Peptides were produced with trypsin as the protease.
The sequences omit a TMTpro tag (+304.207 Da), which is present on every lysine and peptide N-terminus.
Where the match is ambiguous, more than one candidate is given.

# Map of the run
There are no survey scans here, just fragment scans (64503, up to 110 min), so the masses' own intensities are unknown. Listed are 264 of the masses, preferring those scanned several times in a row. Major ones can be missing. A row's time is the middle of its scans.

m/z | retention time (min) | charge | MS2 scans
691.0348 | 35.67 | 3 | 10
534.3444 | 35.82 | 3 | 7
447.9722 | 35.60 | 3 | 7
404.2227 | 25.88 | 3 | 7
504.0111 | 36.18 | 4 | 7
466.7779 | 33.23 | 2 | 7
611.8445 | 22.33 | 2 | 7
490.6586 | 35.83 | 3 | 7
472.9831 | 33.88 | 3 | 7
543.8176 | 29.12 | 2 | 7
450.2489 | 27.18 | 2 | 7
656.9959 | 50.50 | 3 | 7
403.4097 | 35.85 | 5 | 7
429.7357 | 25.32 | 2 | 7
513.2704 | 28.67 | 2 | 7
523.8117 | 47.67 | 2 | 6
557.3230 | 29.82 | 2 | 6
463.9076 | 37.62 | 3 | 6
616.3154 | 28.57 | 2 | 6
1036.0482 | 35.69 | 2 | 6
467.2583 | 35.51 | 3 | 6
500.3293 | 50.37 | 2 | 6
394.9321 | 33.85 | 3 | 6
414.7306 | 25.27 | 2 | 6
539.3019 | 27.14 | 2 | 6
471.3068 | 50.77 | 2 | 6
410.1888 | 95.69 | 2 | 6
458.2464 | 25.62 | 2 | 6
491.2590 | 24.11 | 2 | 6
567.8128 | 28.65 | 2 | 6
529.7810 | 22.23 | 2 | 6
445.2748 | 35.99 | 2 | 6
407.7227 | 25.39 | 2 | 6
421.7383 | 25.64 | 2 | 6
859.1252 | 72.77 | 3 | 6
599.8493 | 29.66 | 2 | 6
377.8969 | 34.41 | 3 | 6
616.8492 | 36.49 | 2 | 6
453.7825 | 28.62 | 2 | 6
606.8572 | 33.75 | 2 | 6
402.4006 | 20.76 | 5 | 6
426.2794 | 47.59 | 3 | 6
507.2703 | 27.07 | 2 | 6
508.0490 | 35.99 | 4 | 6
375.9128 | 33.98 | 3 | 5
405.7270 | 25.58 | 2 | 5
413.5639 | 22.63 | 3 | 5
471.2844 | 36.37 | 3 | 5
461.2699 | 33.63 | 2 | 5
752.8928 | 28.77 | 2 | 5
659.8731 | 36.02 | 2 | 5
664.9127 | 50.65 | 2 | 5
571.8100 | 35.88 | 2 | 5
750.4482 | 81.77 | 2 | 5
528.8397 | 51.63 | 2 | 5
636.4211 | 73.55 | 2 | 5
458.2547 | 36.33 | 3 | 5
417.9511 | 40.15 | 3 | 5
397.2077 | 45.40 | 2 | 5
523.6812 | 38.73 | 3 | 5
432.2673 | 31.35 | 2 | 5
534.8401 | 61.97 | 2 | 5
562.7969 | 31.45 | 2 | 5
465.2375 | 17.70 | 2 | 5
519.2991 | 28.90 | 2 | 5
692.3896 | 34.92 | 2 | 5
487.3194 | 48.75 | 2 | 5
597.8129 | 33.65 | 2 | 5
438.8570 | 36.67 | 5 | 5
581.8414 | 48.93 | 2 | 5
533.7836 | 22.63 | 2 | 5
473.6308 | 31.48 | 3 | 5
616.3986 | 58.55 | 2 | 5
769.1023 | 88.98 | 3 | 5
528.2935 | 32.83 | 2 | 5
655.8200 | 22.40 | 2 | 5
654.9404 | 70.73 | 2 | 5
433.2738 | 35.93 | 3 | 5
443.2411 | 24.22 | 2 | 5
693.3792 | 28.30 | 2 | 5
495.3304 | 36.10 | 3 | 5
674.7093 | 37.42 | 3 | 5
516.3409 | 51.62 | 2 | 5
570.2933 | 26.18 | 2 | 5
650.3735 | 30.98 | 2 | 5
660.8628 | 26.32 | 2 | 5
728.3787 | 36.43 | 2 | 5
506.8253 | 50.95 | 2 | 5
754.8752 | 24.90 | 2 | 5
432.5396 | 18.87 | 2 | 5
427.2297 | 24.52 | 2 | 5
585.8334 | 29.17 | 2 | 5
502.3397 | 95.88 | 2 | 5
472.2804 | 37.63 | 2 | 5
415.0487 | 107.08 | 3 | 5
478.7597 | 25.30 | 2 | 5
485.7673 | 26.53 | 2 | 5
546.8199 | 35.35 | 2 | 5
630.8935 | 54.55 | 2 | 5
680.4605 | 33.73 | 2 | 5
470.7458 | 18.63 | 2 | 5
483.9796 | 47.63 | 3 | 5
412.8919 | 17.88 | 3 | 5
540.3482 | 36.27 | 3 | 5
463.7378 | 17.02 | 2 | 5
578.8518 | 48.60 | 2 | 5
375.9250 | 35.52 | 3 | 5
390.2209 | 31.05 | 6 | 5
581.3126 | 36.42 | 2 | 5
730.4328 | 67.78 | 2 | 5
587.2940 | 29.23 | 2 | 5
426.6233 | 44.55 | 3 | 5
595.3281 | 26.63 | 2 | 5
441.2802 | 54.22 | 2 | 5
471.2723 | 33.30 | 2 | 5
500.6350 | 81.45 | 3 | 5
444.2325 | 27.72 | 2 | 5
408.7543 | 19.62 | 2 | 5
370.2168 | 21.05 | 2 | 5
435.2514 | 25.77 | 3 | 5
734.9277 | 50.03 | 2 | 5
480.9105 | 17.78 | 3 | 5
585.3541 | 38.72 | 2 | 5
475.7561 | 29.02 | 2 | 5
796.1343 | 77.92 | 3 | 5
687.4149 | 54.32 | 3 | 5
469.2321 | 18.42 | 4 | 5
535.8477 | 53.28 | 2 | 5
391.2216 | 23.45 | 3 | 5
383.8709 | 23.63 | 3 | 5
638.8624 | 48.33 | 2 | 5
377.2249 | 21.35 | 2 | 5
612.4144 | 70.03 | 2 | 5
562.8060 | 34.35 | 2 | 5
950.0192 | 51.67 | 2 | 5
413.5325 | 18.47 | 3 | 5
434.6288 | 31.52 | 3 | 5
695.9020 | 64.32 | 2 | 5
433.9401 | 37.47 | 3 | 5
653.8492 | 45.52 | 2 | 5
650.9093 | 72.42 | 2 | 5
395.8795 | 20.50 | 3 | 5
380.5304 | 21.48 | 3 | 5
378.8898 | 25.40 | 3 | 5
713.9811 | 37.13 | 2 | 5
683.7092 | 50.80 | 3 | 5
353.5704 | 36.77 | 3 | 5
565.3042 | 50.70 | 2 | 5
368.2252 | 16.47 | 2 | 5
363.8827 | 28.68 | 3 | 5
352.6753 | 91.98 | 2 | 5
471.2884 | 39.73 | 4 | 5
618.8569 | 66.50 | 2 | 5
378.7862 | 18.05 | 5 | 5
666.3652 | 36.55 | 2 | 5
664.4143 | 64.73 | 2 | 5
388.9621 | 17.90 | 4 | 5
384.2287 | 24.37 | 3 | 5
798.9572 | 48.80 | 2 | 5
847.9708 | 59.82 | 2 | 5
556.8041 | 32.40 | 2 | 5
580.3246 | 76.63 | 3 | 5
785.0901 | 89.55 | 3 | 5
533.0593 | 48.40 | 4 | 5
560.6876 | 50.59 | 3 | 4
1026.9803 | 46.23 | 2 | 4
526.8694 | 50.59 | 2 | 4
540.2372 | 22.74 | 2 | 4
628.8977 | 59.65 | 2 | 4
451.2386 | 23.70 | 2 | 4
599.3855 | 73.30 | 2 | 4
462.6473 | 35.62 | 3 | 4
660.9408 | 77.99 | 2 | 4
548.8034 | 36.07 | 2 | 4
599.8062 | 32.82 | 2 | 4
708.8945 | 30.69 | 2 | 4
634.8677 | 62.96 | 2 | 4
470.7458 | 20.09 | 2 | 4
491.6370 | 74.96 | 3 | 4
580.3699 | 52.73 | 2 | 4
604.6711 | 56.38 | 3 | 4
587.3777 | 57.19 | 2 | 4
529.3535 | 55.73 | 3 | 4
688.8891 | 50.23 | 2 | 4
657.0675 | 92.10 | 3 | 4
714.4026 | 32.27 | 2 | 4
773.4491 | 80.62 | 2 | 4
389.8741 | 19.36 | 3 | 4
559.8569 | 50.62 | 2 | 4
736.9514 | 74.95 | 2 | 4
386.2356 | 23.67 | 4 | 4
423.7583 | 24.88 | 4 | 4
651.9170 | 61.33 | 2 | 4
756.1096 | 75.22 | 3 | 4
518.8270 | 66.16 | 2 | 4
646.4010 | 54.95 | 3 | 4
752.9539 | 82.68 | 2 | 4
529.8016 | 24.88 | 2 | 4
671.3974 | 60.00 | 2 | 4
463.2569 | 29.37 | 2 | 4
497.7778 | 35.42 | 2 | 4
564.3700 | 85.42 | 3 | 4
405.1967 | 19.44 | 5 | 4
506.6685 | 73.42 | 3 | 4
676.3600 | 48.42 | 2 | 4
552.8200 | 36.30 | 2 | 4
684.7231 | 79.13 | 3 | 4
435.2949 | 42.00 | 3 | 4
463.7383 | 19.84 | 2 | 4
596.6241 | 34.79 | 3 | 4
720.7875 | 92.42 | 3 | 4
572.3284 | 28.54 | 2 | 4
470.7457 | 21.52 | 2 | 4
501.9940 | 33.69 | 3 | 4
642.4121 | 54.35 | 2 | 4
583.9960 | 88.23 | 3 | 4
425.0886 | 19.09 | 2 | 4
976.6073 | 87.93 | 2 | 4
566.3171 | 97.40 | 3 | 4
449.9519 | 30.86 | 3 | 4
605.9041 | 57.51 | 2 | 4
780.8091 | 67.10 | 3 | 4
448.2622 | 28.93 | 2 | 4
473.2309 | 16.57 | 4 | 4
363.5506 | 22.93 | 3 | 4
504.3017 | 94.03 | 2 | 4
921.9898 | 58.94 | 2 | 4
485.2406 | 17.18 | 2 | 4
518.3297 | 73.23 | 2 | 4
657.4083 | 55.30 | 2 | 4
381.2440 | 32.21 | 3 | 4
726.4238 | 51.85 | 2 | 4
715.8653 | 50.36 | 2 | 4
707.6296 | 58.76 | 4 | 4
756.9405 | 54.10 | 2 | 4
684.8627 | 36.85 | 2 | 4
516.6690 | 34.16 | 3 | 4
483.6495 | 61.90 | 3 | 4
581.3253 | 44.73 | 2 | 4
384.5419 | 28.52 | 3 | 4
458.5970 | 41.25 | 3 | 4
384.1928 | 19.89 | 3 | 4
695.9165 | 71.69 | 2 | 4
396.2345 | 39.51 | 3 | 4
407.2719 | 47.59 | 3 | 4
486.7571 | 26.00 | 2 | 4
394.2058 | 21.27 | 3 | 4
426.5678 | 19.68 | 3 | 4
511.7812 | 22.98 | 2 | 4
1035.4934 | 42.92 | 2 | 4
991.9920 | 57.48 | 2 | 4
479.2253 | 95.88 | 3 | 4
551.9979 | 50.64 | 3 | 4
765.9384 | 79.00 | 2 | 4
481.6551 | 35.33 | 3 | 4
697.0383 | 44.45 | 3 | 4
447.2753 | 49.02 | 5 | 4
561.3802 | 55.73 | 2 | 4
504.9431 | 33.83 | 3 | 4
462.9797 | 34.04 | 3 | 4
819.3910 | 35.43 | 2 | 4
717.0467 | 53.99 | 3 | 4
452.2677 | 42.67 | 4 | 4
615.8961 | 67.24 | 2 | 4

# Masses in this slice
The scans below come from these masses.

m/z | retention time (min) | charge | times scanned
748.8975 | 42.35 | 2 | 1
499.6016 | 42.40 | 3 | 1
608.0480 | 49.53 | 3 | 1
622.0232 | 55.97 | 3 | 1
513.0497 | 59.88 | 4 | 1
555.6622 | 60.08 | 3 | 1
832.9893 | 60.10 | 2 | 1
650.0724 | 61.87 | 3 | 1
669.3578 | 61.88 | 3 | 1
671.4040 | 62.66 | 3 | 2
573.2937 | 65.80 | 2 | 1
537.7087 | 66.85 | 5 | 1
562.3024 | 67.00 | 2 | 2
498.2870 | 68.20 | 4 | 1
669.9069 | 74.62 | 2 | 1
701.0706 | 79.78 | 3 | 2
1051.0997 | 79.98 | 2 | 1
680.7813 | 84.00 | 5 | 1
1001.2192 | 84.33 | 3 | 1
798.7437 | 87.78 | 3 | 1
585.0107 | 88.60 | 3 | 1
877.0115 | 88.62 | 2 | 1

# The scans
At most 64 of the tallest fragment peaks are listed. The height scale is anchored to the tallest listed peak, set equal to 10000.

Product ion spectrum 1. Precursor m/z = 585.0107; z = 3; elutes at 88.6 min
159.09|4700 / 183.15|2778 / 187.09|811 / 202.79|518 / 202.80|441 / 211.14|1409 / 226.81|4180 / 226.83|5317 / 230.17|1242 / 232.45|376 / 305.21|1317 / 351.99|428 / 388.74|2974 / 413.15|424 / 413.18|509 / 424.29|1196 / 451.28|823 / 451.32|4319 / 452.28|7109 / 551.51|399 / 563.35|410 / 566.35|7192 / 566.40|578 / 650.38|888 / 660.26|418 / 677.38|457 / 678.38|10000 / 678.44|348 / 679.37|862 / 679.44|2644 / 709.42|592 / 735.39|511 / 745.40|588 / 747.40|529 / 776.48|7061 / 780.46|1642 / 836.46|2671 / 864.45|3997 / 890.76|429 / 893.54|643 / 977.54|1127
Ions assigned: 451.32 y1 +K, 566.35 y2 +D, 776.48 y4 +PL, 388.74 y4^2+, 452.28 b1 +F, 678.38 b3 +PE, 864.45 b4 +W, 977.54 b5 +L, 424.29 a1, 650.38 a3, 836.46 a4, 183.15 LP-CO internal, 211.14 LP internal, 413.18 PEW internal, 159.09 imm(W), 305.21 tag ion
Matches:
#1 FPEWLPLDK [high, 99%]

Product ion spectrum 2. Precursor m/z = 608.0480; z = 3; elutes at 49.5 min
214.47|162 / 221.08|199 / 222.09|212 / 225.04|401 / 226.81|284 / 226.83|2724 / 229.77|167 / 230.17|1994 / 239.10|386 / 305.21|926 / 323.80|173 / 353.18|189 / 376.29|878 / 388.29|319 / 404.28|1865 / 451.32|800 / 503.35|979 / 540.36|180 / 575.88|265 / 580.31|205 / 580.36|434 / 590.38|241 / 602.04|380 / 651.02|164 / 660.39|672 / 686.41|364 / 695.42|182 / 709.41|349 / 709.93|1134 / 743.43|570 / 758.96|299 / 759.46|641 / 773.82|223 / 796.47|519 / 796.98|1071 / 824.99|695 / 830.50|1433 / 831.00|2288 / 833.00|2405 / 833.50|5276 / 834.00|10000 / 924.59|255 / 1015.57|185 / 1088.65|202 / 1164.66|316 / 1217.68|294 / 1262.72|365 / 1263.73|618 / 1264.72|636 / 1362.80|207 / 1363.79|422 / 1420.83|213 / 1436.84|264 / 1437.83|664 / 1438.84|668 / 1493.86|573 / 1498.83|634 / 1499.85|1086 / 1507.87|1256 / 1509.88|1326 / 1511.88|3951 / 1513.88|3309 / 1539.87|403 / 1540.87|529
Ions assigned: 451.32 y1 +K, 580.36 y2 +E, 743.43 y3 +Y, 660.39 y6^2+ +SGK, 709.93 y7^2+ +V, 404.28 b1 +V, 503.35 b2 +V, 590.38 b3 +S, 540.36 b5^2+ +GK, 686.41 b7^2+ +YE, 376.29 a1, 602.04 prec-H2O^3+, 305.21 tag ion
Matches:
#1 VVSGKYEK [fairly high, 90%]

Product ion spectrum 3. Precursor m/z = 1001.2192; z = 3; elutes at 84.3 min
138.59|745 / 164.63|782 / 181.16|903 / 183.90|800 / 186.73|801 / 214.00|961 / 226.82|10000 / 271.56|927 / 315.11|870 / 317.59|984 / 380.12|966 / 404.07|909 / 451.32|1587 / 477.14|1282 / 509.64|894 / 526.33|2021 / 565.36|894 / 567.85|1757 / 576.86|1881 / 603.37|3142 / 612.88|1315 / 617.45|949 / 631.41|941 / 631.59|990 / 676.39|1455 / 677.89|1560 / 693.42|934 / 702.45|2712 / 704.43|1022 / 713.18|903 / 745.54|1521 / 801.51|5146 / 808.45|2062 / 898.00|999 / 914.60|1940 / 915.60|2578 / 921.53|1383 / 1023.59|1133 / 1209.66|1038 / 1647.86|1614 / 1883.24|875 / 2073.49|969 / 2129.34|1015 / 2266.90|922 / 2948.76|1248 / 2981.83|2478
Ions assigned: 451.32 y1 +K, 565.36 y2 +N, 693.42 y3 +Q, 808.45 y4 +D, 921.53 y5 +I, 1647.86 y12, 631.41 b4, 702.45 b5 +A, 801.51 b6 +V, 914.60 b7 +I, 526.33 b8^2+ +H, 576.86 b9^2+ +T, 677.89 b11^2+ +AM, 676.39 y3-NH3, 567.85 b9-H2O^2+, 603.37 b10-H2O^2+
Matches:
#1 AAAIAVIHTAMPAGDVWTIDQNK [high, 99%]

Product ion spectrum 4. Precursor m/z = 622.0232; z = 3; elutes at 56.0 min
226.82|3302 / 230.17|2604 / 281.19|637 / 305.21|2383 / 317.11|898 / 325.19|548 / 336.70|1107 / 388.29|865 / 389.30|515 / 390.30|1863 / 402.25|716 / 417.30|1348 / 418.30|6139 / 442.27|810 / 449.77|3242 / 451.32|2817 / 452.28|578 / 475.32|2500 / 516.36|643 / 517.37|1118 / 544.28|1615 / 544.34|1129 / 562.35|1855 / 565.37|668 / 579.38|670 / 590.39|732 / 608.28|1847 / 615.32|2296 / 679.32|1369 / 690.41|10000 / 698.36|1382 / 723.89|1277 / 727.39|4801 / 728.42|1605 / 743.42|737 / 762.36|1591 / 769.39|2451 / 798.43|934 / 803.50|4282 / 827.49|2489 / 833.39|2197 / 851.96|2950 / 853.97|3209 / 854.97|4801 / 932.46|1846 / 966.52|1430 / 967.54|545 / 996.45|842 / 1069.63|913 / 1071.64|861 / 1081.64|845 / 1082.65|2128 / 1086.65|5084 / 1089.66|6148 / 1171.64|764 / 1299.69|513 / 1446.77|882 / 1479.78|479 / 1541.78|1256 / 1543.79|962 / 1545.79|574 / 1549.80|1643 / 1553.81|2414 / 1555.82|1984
Ions assigned: 449.77 y4^2+, 1171.64 y7 +GTD, 1299.69 y8 +Q, 1446.77 y9 +F, 723.89 y9^2+, 418.30 b1 +I, 565.37 b2 +F, 966.52 b6, 590.39 y2-NH3, 390.30 a1, 305.21 tag ion
Matches:
#1 IFQGTDYQKR [fairly high, 90%]
Further peaks fit a co-eluting peptide: LGSQIYAM(ox)AGM(ox)QTR (3+), giving 475.32 b2, 562.35 b3, 608.28 y5, 679.32 y6, 690.41 b4, 803.50 b5

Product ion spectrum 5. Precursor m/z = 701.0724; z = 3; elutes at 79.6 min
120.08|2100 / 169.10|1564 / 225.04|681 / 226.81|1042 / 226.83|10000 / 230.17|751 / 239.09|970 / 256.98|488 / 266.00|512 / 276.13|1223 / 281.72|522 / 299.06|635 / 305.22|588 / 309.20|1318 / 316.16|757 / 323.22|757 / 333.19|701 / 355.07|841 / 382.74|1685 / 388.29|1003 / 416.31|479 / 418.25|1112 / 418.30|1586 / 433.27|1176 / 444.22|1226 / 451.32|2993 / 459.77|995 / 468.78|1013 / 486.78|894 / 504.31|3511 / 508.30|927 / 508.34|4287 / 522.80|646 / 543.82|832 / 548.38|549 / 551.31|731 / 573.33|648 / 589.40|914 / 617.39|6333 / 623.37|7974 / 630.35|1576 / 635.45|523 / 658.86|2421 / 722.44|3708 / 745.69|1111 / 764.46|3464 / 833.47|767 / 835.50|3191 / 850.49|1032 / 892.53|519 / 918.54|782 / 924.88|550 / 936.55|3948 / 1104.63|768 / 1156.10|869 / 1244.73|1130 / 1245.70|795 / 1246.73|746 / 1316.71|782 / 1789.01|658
Ions assigned: 451.32 y1 +K, 508.34 y2 +G, 623.37 y3 +D, 722.44 y4 +V, 850.49 y5 +Q, 433.27 b1 +Q, 504.31 b2 +A, 617.39 b3 +I, 764.46 b4 +F, 835.50 b5 +A, 936.55 b6 +T, 1104.63 b8 +PA, 833.47 y5-NH3, 918.54 b6-H2O, 589.40 a3, 169.10 PA internal, 276.13 FQ internal, 316.16 PAF internal, 444.22 PAFQ internal, 120.08 imm(F), 305.22 tag ion
Matches:
#1 QAIFATPAFQVDGK [high, 99%]

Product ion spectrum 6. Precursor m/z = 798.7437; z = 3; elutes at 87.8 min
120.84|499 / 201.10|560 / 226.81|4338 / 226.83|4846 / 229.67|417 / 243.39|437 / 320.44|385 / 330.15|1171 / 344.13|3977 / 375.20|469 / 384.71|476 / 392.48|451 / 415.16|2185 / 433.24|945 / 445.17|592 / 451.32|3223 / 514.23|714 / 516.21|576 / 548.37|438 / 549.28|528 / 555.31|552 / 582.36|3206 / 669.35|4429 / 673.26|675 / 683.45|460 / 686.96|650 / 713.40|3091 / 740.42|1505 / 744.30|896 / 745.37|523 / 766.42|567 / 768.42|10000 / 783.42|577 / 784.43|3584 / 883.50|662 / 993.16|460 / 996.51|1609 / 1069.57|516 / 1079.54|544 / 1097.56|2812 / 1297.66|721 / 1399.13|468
Ions assigned: 451.32 y1 +K, 582.36 y2 +M, 713.40 y3 +M, 784.43 y4 +A, 883.50 y5 +V, 1069.57 y7 +DA, 1297.66 y9 +PM, 555.31 b2 +SY, 669.35 b3 +N, 768.42 b4 +V, 996.51 b6 +PM, 1097.56 b7 +T, 1079.54 b7-H2O, 740.42 a4, 330.15 PMT internal, 344.13 PMD internal, 415.16 PMDA internal, 445.17 TPMD internal, 514.23 PMDAV internal, 673.26 PMTPMD internal
Matches:
#1 SYNVPMTPMDAVAMMK [high, 99%]

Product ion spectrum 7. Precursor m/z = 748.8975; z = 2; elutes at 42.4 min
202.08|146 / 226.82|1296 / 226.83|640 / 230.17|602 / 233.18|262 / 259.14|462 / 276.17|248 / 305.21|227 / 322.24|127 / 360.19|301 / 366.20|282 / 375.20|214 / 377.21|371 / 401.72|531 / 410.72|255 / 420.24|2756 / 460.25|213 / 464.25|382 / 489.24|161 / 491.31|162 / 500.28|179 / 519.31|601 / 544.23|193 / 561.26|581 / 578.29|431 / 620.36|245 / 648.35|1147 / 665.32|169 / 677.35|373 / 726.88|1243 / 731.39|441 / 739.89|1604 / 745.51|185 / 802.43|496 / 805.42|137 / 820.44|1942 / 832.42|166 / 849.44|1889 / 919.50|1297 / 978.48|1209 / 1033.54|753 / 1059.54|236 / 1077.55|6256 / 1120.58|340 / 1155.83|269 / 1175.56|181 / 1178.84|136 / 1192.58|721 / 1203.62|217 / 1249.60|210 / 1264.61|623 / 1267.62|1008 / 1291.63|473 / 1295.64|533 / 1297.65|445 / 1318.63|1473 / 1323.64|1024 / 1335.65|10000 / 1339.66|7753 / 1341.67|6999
Ions assigned: 276.17 y2 +TR, 377.21 y3 +T, 464.25 y4 +S, 578.29 y5 +N, 677.35 y6 +V, 849.44 y8 +TA, 978.48 y9 +E, 1077.55 y10 +V, 420.24 b1 +D, 519.31 b2 +V, 648.35 b3 +E, 820.44 b5 +TA, 919.50 b6 +V, 1033.54 b7 +N, 1120.58 b8 +S, 259.14 y2-NH3, 360.19 y3-NH3, 561.26 y5-NH3, 832.42 y8-NH3, 1059.54 y10-H2O, 731.39 b4-H2O, 802.43 b5-H2O, 1203.62 b9-H2O, 491.31 a2, 620.36 a3, 739.89 prec-H2O^2+, 305.21 tag ion
Matches:
#1 DVETAVNSTTR [high, 99%]

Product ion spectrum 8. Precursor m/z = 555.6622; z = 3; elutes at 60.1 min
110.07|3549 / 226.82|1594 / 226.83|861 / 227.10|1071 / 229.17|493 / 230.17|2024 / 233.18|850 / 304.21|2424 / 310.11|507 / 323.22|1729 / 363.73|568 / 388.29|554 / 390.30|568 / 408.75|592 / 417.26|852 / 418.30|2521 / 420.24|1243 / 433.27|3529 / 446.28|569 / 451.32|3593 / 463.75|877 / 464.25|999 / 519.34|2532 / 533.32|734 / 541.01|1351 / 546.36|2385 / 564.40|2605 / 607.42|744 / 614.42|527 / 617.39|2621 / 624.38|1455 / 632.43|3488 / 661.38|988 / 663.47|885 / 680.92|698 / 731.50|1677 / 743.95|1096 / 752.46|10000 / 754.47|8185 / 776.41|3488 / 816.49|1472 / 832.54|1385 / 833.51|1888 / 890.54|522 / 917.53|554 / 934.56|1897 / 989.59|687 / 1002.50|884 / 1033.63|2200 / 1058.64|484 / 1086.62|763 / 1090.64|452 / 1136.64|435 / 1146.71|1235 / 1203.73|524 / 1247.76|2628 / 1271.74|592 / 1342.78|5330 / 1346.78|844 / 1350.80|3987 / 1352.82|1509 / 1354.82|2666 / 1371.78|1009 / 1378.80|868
Ions assigned: 451.32 y1 +K, 564.40 y2 +I, 663.47 y3 +V, 420.24 b1 +D, 533.32 b2 +I, 661.38 b3 +Q, 776.41 b4 +D, 1002.50 b6 +PE
Matches:
#1 DIQDPEVIK [fairly high, 90%]

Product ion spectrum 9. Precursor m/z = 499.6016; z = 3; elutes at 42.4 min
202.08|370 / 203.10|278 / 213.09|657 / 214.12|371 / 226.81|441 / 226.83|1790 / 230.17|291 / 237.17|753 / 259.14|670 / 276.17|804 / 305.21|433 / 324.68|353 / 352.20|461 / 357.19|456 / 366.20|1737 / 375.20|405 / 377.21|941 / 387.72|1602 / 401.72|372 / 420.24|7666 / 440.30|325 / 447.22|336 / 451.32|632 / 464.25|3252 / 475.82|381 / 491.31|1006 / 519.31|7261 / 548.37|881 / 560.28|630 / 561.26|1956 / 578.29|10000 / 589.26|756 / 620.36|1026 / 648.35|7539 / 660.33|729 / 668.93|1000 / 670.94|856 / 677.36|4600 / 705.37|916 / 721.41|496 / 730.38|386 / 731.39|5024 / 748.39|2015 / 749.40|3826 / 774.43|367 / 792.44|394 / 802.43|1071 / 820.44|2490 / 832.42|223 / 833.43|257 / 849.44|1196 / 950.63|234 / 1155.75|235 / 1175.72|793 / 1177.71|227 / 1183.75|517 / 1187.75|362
Same neutral mass as scan 7, in a different charge state and at about the same time. Recurring here: that scan's b3, b5, y2, y3, y4, y5, y6 and y8.
Ions assigned: 276.17 y2 +TR, 377.21 y3 +T, 464.25 y4 +S, 578.29 y5 +N, 677.36 y6 +V, 748.39 y7 +A, 849.44 y8 +T, 420.24 b1 +D, 519.31 b2 +V, 648.35 b3 +E, 749.40 b4 +T, 820.44 b5 +A, 259.14 y2-NH3, 447.22 y4-NH3, 560.28 y5-H2O, 561.26 y5-NH3, 660.33 y6-NH3, 730.38 y7-H2O, 832.42 y8-NH3, 731.39 b4-H2O, 802.43 b5-H2O, 491.31 a2, 620.36 a3, 721.41 a4, 792.44 a5, 202.08 NS internal, 203.10 TT internal, 214.12 VN internal, 305.21 tag ion
Matches:
#1 DVETAVNSTTR [high, 99%]

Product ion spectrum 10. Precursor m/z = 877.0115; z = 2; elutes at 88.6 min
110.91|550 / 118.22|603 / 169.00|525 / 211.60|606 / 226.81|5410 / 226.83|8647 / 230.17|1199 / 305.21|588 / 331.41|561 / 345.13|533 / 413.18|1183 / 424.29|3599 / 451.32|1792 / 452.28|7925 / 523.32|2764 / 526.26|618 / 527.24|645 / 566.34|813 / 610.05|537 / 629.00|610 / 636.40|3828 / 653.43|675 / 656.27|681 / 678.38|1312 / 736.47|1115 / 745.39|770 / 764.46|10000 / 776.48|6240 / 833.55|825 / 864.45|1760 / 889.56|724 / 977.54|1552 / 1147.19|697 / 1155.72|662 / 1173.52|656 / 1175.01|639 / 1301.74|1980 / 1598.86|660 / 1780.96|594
Same neutral mass as scan 1, at another charge and at about the same time. Shared peaks include that scan's b1, b3, b4, b5, y1, y2 and y4.
Ions assigned: 451.32 y1 +K, 566.34 y2 +D, 776.48 y4 +PL, 889.56 y5 +L, 1301.74 y8 +PEW, 452.28 b1 +F, 678.38 b3 +PE, 864.45 b4 +W, 977.54 b5 +L, 424.29 a1, 413.18 PEW internal, 526.26 PEWL internal, 305.21 tag ion
Matches:
#1 FPEWLPLDK [high, 99%]

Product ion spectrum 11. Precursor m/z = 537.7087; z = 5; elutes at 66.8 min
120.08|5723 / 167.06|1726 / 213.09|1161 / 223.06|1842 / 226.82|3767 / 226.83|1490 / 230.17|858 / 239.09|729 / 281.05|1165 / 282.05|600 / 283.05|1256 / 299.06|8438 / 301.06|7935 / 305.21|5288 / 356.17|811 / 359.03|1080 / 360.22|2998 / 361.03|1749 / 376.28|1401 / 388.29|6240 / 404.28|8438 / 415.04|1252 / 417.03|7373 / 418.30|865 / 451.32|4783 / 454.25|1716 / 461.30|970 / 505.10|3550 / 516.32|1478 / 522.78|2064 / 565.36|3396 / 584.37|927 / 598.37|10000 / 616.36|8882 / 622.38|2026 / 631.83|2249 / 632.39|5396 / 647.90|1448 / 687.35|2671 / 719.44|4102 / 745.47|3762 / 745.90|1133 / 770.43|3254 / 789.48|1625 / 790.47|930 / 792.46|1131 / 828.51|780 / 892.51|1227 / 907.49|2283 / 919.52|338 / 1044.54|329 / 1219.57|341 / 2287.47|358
Ions assigned: 451.32 y1 +K, 770.43 y4 +GDF, 907.49 y5 +H, 454.25 y5^2+, 1044.54 y6 +H, 522.78 y6^2+, 631.83 y8^2+ +AF, 404.28 b1 +V, 616.36 b3 +PD, 598.37 b5^2+ +FK, 647.90 b6^2+ +V, 687.35 y9-NH3^2+, 376.28 a1, 356.17 AFH internal, 792.46 PDFK internal, 120.08 imm(F), 305.21 tag ion
Matches:
#1 VPDFKVQAFHHGDFK [high, 99%]

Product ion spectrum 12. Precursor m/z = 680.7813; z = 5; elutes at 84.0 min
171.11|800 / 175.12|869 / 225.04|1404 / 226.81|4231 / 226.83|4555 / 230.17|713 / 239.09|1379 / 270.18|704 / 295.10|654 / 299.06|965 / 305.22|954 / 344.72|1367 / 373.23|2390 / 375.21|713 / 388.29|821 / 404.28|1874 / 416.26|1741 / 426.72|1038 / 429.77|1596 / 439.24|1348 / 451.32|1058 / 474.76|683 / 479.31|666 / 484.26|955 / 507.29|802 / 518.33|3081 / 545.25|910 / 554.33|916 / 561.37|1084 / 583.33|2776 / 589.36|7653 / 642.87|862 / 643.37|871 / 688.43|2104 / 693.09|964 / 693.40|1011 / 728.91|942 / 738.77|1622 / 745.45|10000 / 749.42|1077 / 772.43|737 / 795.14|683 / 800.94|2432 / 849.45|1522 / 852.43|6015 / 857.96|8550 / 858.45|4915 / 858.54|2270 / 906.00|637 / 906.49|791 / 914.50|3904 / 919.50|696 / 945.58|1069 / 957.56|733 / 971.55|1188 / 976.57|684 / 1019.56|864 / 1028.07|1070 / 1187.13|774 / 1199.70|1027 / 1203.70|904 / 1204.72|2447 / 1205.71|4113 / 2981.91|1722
Ions assigned: 175.12 y1 +R, 484.26 y4 +HTA, 583.33 y5 +V, 852.43 y8 +PGD, 426.72 y8^2+, 642.87 y9^2+ +K, 693.40 y10^2+ +T, 728.91 y11^2+ +A, 772.43 y12^2+ +S, 800.94 y13^2+ +G, 857.96 y14^2+ +N, 914.50 y15^2+ +I, 1028.07 y17^2+ +NL, 404.28 b1 +V, 518.33 b2 +N, 589.36 b3 +A, 688.43 b4 +V, 745.45 b5 +G, 858.54 b6 +L, 849.45 y14-NH3^2+, 906.00 y15-NH3^2+, 1019.56 y17-NH3^2+, 1199.70 b10-NH3, 561.37 a3, 171.11 AV internal, 270.18 VGL internal, 305.22 tag ion, 643.37 y9^2+ iso1, 906.49 y15-NH3^2+ iso1
Matches:
#1 VNAVGLVASTENLINGSATKPGDVHTAR [high, 99%]

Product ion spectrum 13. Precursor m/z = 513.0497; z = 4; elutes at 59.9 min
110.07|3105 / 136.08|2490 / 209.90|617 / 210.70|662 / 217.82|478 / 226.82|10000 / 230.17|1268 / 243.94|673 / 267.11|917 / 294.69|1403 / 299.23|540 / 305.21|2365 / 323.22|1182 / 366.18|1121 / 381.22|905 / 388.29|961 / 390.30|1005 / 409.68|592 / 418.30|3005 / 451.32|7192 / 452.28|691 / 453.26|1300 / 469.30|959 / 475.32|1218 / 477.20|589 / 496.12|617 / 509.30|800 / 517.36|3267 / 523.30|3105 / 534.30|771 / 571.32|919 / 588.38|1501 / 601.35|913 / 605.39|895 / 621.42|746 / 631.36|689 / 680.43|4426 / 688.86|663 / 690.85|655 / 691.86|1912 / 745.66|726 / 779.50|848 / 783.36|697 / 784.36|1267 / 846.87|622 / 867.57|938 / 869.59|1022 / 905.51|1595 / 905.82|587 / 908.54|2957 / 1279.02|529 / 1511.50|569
Ions assigned: 451.32 y1 +K, 588.38 y2 +H, 294.69 y2^2+, 905.51 y5 +GPY, 453.26 y5^2+, 571.32 y7^2+ +HV, 381.22 y7^3+, 418.30 b1 +I, 517.36 b2 +V, 680.43 b3 +Y, 779.50 b4 +V, 908.54 b5 +E, 523.30 b6^2+ +H, 601.35 b8^2+ +VG, 390.30 a1, 267.11 EH internal, 366.18 VEH internal, 110.07 imm(H), 136.08 imm(Y), 305.21 tag ion
Matches:
#1 IVYVEHVGPYHK [high, 99%]

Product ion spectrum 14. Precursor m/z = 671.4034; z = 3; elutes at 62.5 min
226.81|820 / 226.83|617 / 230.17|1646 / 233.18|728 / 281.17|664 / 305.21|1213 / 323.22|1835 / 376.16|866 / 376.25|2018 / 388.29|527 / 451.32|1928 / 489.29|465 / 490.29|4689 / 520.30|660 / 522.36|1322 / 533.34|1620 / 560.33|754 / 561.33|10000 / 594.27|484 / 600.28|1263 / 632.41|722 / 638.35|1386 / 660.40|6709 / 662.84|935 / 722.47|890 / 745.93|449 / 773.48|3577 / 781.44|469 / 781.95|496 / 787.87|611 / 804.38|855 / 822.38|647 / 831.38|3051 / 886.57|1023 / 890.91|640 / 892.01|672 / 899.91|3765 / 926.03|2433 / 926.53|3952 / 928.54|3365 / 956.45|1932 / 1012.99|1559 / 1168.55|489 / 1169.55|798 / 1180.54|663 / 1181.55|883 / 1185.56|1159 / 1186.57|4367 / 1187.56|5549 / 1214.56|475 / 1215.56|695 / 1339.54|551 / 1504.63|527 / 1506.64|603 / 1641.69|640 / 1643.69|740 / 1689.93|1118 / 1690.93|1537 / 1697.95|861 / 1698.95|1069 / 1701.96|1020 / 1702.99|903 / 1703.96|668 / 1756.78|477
Ions assigned: 451.32 y1 +K, 522.36 y2 +A, 722.47 y4 +SL, 376.25 b1 +A, 638.35 b3 +FD, 745.93 b8^2+, 781.44 b9^2+ +A, 305.21 tag ion, 781.95 b9^2+ iso1
Matches:
#1 AFDKGYSLAK [fairly high, 90%]

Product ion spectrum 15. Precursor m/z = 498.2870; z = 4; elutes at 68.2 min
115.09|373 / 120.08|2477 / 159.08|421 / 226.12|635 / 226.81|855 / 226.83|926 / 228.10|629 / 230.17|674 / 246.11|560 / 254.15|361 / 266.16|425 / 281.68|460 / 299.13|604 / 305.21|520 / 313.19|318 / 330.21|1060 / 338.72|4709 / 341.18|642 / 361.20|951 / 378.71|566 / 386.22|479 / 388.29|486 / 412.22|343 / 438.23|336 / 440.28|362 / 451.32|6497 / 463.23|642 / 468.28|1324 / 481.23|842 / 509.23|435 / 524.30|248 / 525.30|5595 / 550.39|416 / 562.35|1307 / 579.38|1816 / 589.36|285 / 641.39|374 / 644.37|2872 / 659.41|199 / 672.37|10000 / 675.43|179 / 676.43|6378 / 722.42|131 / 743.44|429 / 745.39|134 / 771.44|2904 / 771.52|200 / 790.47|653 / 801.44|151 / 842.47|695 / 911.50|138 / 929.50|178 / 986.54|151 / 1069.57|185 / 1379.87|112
Ions assigned: 451.32 y1 +K, 579.38 y2 +Q, 676.43 y3 +P, 338.72 y3^2+, 790.47 y4 +N, 468.28 b1 +Y, 525.30 b2 +G, 672.37 b3 +F, 771.44 b4 +V, 842.47 b5 +A, 929.50 b6 +S, 986.54 b7 +G, 562.35 y2-NH3, 281.68 y2-NH3^2+, 659.41 y3-NH3, 330.21 y3-NH3^2+, 911.50 b6-H2O, 1069.57 b8-H2O, 440.28 a1, 644.37 a3, 743.44 a4, 159.08 AS internal, 226.12 PQ internal, 228.10 SGT-H2O internal, 246.11 SGT internal, 120.08 imm(F), 305.21 tag ion
Matches:
#1 YGFVASGTLNPQK [high, 99%]

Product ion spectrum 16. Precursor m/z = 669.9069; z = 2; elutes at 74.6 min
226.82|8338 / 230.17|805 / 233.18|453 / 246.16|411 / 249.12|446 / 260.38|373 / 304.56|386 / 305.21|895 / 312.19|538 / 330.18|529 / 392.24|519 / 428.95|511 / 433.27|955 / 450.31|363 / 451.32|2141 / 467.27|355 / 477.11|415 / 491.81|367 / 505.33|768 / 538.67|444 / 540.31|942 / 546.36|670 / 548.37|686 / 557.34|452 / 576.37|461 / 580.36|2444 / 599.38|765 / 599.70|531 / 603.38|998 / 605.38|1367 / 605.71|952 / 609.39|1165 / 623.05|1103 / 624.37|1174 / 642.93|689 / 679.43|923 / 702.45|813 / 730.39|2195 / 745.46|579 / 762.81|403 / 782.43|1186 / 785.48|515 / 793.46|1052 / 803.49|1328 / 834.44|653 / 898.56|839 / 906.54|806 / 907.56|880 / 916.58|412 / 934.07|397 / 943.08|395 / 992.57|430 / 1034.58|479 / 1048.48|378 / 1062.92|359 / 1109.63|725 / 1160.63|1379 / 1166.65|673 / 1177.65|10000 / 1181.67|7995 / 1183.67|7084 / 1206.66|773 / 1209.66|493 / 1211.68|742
Ions assigned: 793.46 y7, 906.54 y8 +L, 433.27 b1 +Q, 546.36 b2 +L, 603.38 b3 +G, 702.45 b4 +V, 803.49 b5 +T, 916.58 b6 +L, 785.48 b5-H2O, 898.56 b6-H2O, 305.21 tag ion
Matches:
#1 QLGVTLFTR [fairly high, 90%]

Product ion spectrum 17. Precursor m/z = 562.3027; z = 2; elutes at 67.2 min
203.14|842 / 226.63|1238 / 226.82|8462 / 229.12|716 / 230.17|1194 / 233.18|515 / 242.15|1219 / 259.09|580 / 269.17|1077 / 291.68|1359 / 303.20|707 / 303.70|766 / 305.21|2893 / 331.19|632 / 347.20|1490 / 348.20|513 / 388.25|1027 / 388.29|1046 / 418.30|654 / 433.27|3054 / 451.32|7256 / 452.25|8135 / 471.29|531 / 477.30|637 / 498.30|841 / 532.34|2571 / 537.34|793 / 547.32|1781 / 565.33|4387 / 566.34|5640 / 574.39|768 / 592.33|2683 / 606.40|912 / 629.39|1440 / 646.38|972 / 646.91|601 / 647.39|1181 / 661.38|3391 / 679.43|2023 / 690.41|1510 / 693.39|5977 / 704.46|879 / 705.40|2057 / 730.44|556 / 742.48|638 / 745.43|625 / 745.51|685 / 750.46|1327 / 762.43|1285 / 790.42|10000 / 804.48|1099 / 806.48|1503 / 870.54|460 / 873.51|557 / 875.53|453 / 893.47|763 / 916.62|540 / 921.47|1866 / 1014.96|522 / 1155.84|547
Ions assigned: 203.14 y2 +LA, 433.27 b1 +Q, 532.34 b2 +V, 661.38 b3 +E, 790.42 b4 +E, 921.47 b5 +M, 762.43 a4, 893.47 a5, 305.21 tag ion
Matches:
#1 QVEEMLA [fairly high, 90%]

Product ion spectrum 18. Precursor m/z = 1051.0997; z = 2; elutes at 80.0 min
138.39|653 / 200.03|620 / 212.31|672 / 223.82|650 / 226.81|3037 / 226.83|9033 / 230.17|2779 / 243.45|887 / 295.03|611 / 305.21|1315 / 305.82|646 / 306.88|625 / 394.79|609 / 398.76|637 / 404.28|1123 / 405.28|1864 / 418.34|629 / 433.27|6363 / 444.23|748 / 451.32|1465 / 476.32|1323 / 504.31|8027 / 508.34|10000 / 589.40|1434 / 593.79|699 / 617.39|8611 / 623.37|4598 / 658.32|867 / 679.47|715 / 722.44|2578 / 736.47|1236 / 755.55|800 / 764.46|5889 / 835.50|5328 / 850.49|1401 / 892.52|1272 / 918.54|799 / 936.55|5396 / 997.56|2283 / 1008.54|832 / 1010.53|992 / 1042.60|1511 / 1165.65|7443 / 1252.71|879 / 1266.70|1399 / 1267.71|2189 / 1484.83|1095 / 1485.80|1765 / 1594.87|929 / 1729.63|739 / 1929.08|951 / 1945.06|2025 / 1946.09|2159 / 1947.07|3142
Same neutral mass as scan 5, in a different charge state and at about the same time. Recurring here: scan 5's b4, b5, b6, y1, y2, y3, y4 and y5.
Ions assigned: 451.32 y1 +K, 508.34 y2 +G, 623.37 y3 +D, 722.44 y4 +V, 850.49 y5 +Q, 997.56 y6 +F, 1165.65 y8 +PA, 1266.70 y9 +T, 433.27 b1 +Q, 504.31 b2 +A, 617.39 b3 +I, 764.46 b4 +F, 835.50 b5 +A, 936.55 b6 +T, 918.54 b6-H2O, 405.28 a1, 476.32 a2, 589.40 a3, 736.47 a4, 444.23 PAFQ internal, 658.32 PAFQVD internal, 305.21 tag ion
Matches:
#1 QAIFATPAFQVDGK [high, 99%]

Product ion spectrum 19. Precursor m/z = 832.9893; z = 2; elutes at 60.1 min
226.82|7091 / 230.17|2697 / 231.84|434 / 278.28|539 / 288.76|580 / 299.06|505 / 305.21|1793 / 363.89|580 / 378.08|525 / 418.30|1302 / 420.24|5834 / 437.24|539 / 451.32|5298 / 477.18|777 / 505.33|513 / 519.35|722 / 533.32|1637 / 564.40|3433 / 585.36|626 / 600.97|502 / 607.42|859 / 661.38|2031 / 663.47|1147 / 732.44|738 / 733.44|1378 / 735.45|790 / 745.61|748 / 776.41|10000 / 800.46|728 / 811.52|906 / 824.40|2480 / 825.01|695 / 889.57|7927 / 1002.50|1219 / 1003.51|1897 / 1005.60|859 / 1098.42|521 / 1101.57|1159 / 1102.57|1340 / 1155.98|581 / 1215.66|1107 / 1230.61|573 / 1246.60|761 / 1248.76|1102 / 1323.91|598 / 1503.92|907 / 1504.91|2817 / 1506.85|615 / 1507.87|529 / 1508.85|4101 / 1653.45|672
Same neutral mass as scan 8, at another charge and at about the same time. Recurring here: scan 8's b1, b2, b3, b4, b6, y1, y2 and y3.
Ions assigned: 451.32 y1 +K, 564.40 y2 +I, 663.47 y3 +V, 889.57 y5 +PE, 420.24 b1 +D, 533.32 b2 +I, 661.38 b3 +Q, 776.41 b4 +D, 1002.50 b6 +PE, 1101.57 b7 +V, 505.33 a2, 305.21 tag ion, 1102.57 b7 iso1
Matches:
#1 DIQDPEVIK [high, 99%]

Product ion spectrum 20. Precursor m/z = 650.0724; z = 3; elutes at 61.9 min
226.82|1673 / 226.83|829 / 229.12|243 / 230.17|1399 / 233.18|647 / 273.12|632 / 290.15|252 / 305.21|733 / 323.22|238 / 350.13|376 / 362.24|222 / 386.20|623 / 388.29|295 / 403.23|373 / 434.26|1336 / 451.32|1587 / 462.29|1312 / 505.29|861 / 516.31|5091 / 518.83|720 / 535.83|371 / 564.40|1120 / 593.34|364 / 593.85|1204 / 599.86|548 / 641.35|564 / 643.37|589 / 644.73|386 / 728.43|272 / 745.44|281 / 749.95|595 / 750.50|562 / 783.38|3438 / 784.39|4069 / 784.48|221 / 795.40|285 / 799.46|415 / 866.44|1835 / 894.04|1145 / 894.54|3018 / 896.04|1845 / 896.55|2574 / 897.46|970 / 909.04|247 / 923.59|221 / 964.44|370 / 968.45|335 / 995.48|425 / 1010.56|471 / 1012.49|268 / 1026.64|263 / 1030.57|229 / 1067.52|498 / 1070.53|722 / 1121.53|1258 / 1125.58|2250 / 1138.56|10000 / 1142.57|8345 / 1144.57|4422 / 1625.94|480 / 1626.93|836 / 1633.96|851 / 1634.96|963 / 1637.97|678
Ions assigned: 451.32 y1 +K, 564.40 y2 +L, 750.50 y4 +SV, 362.24 b1 +G, 923.59 b3 +KE, 462.29 b3^2+, 535.83 b4^2+ +F, 599.86 b5^2+ +Q, 643.37 b6^2+ +S, 305.21 tag ion
Matches:
#1 GKEFQSVLK [fairly high, 90%]

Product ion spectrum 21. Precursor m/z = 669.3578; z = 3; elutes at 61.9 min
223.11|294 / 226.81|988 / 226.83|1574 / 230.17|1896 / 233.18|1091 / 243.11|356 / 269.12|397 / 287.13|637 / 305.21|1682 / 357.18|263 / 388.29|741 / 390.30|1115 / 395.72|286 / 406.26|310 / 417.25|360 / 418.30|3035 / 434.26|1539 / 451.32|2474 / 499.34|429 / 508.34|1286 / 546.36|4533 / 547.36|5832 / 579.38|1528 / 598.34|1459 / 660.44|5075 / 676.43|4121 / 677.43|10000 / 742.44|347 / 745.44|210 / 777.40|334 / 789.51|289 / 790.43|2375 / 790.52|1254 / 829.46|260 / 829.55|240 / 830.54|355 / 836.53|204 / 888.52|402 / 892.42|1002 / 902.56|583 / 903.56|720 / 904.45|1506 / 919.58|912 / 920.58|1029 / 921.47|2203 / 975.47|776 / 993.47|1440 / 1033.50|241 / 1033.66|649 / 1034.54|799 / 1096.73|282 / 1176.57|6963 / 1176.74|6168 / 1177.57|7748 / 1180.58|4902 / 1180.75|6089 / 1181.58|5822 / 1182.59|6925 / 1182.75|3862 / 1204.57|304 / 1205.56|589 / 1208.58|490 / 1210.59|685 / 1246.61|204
Ions assigned: 451.32 y1 +K, 579.38 y2 +Q, 742.44 y3 +Y, 434.26 b1 +E, 777.40 b4 +LDD, 892.42 b5 +D, 993.47 b6 +T, 975.47 b6-H2O, 1246.61 b9-H2O, 406.26 a1, 305.21 tag ion
Matches:
#1 ELDDDTLASYQK [fairly high, 90%]

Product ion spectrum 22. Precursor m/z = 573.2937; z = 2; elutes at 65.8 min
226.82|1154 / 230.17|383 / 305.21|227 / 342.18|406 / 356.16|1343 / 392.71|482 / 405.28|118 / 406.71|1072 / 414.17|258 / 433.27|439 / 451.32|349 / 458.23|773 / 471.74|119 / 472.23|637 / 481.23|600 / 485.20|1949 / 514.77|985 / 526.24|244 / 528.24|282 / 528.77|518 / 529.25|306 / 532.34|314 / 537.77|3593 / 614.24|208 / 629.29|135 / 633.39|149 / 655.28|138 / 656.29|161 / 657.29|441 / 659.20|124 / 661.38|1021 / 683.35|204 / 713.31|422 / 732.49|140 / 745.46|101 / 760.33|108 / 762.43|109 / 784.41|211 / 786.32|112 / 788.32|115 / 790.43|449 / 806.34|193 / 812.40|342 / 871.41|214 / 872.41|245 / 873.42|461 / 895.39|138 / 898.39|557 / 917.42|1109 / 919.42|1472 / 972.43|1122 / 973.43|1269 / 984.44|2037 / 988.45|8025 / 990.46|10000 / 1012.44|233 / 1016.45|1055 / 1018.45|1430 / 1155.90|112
Ions assigned: 485.20 y4, 614.24 y5 +E, 713.31 y6 +V, 433.27 b1 +Q, 532.34 b2 +V, 661.38 b3 +E, 812.40 b4 +E(na), 405.28 a1, 633.39 a3, 784.41 a4, 305.21 tag ion
Matches:
#1 QVEEMLA + a sodium ion in place of a proton (+21.982 Da) (site open) [low, 40%]
#2 something unlisted [low, 60%]

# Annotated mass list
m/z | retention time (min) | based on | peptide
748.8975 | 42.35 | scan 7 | DVETAVNSTTR
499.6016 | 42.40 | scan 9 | DVETAVNSTTR
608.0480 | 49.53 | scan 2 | VVSGKYEK
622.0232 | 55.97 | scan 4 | IFQGTDYQKR
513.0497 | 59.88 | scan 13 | IVYVEHVGPYHK
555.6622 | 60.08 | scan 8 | DIQDPEVIK
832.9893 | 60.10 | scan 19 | DIQDPEVIK
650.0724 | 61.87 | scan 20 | GKEFQSVLK
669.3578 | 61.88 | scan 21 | ELDDDTLASYQK
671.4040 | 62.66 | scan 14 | AFDKGYSLAK
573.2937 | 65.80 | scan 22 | QVEEMLA and a sodium ion in place of a proton (+21.982 Da), position not fixed by the fragments (only a guess)
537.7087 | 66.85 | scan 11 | VPDFKVQAFHHGDFK
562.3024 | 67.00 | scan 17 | QVEEMLA
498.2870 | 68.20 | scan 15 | YGFVASGTLNPQK
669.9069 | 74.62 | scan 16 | QLGVTLFTR
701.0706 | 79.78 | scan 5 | QAIFATPAFQVDGK
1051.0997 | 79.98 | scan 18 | QAIFATPAFQVDGK
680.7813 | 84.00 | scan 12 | VNAVGLVASTENLINGSATKPGDVHTAR
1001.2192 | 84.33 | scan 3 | AAAIAVIHTAMPAGDVWTIDQNK
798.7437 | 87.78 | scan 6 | SYNVPMTPMDAVAMMK
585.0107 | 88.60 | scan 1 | FPEWLPLDK
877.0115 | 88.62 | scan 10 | FPEWLPLDK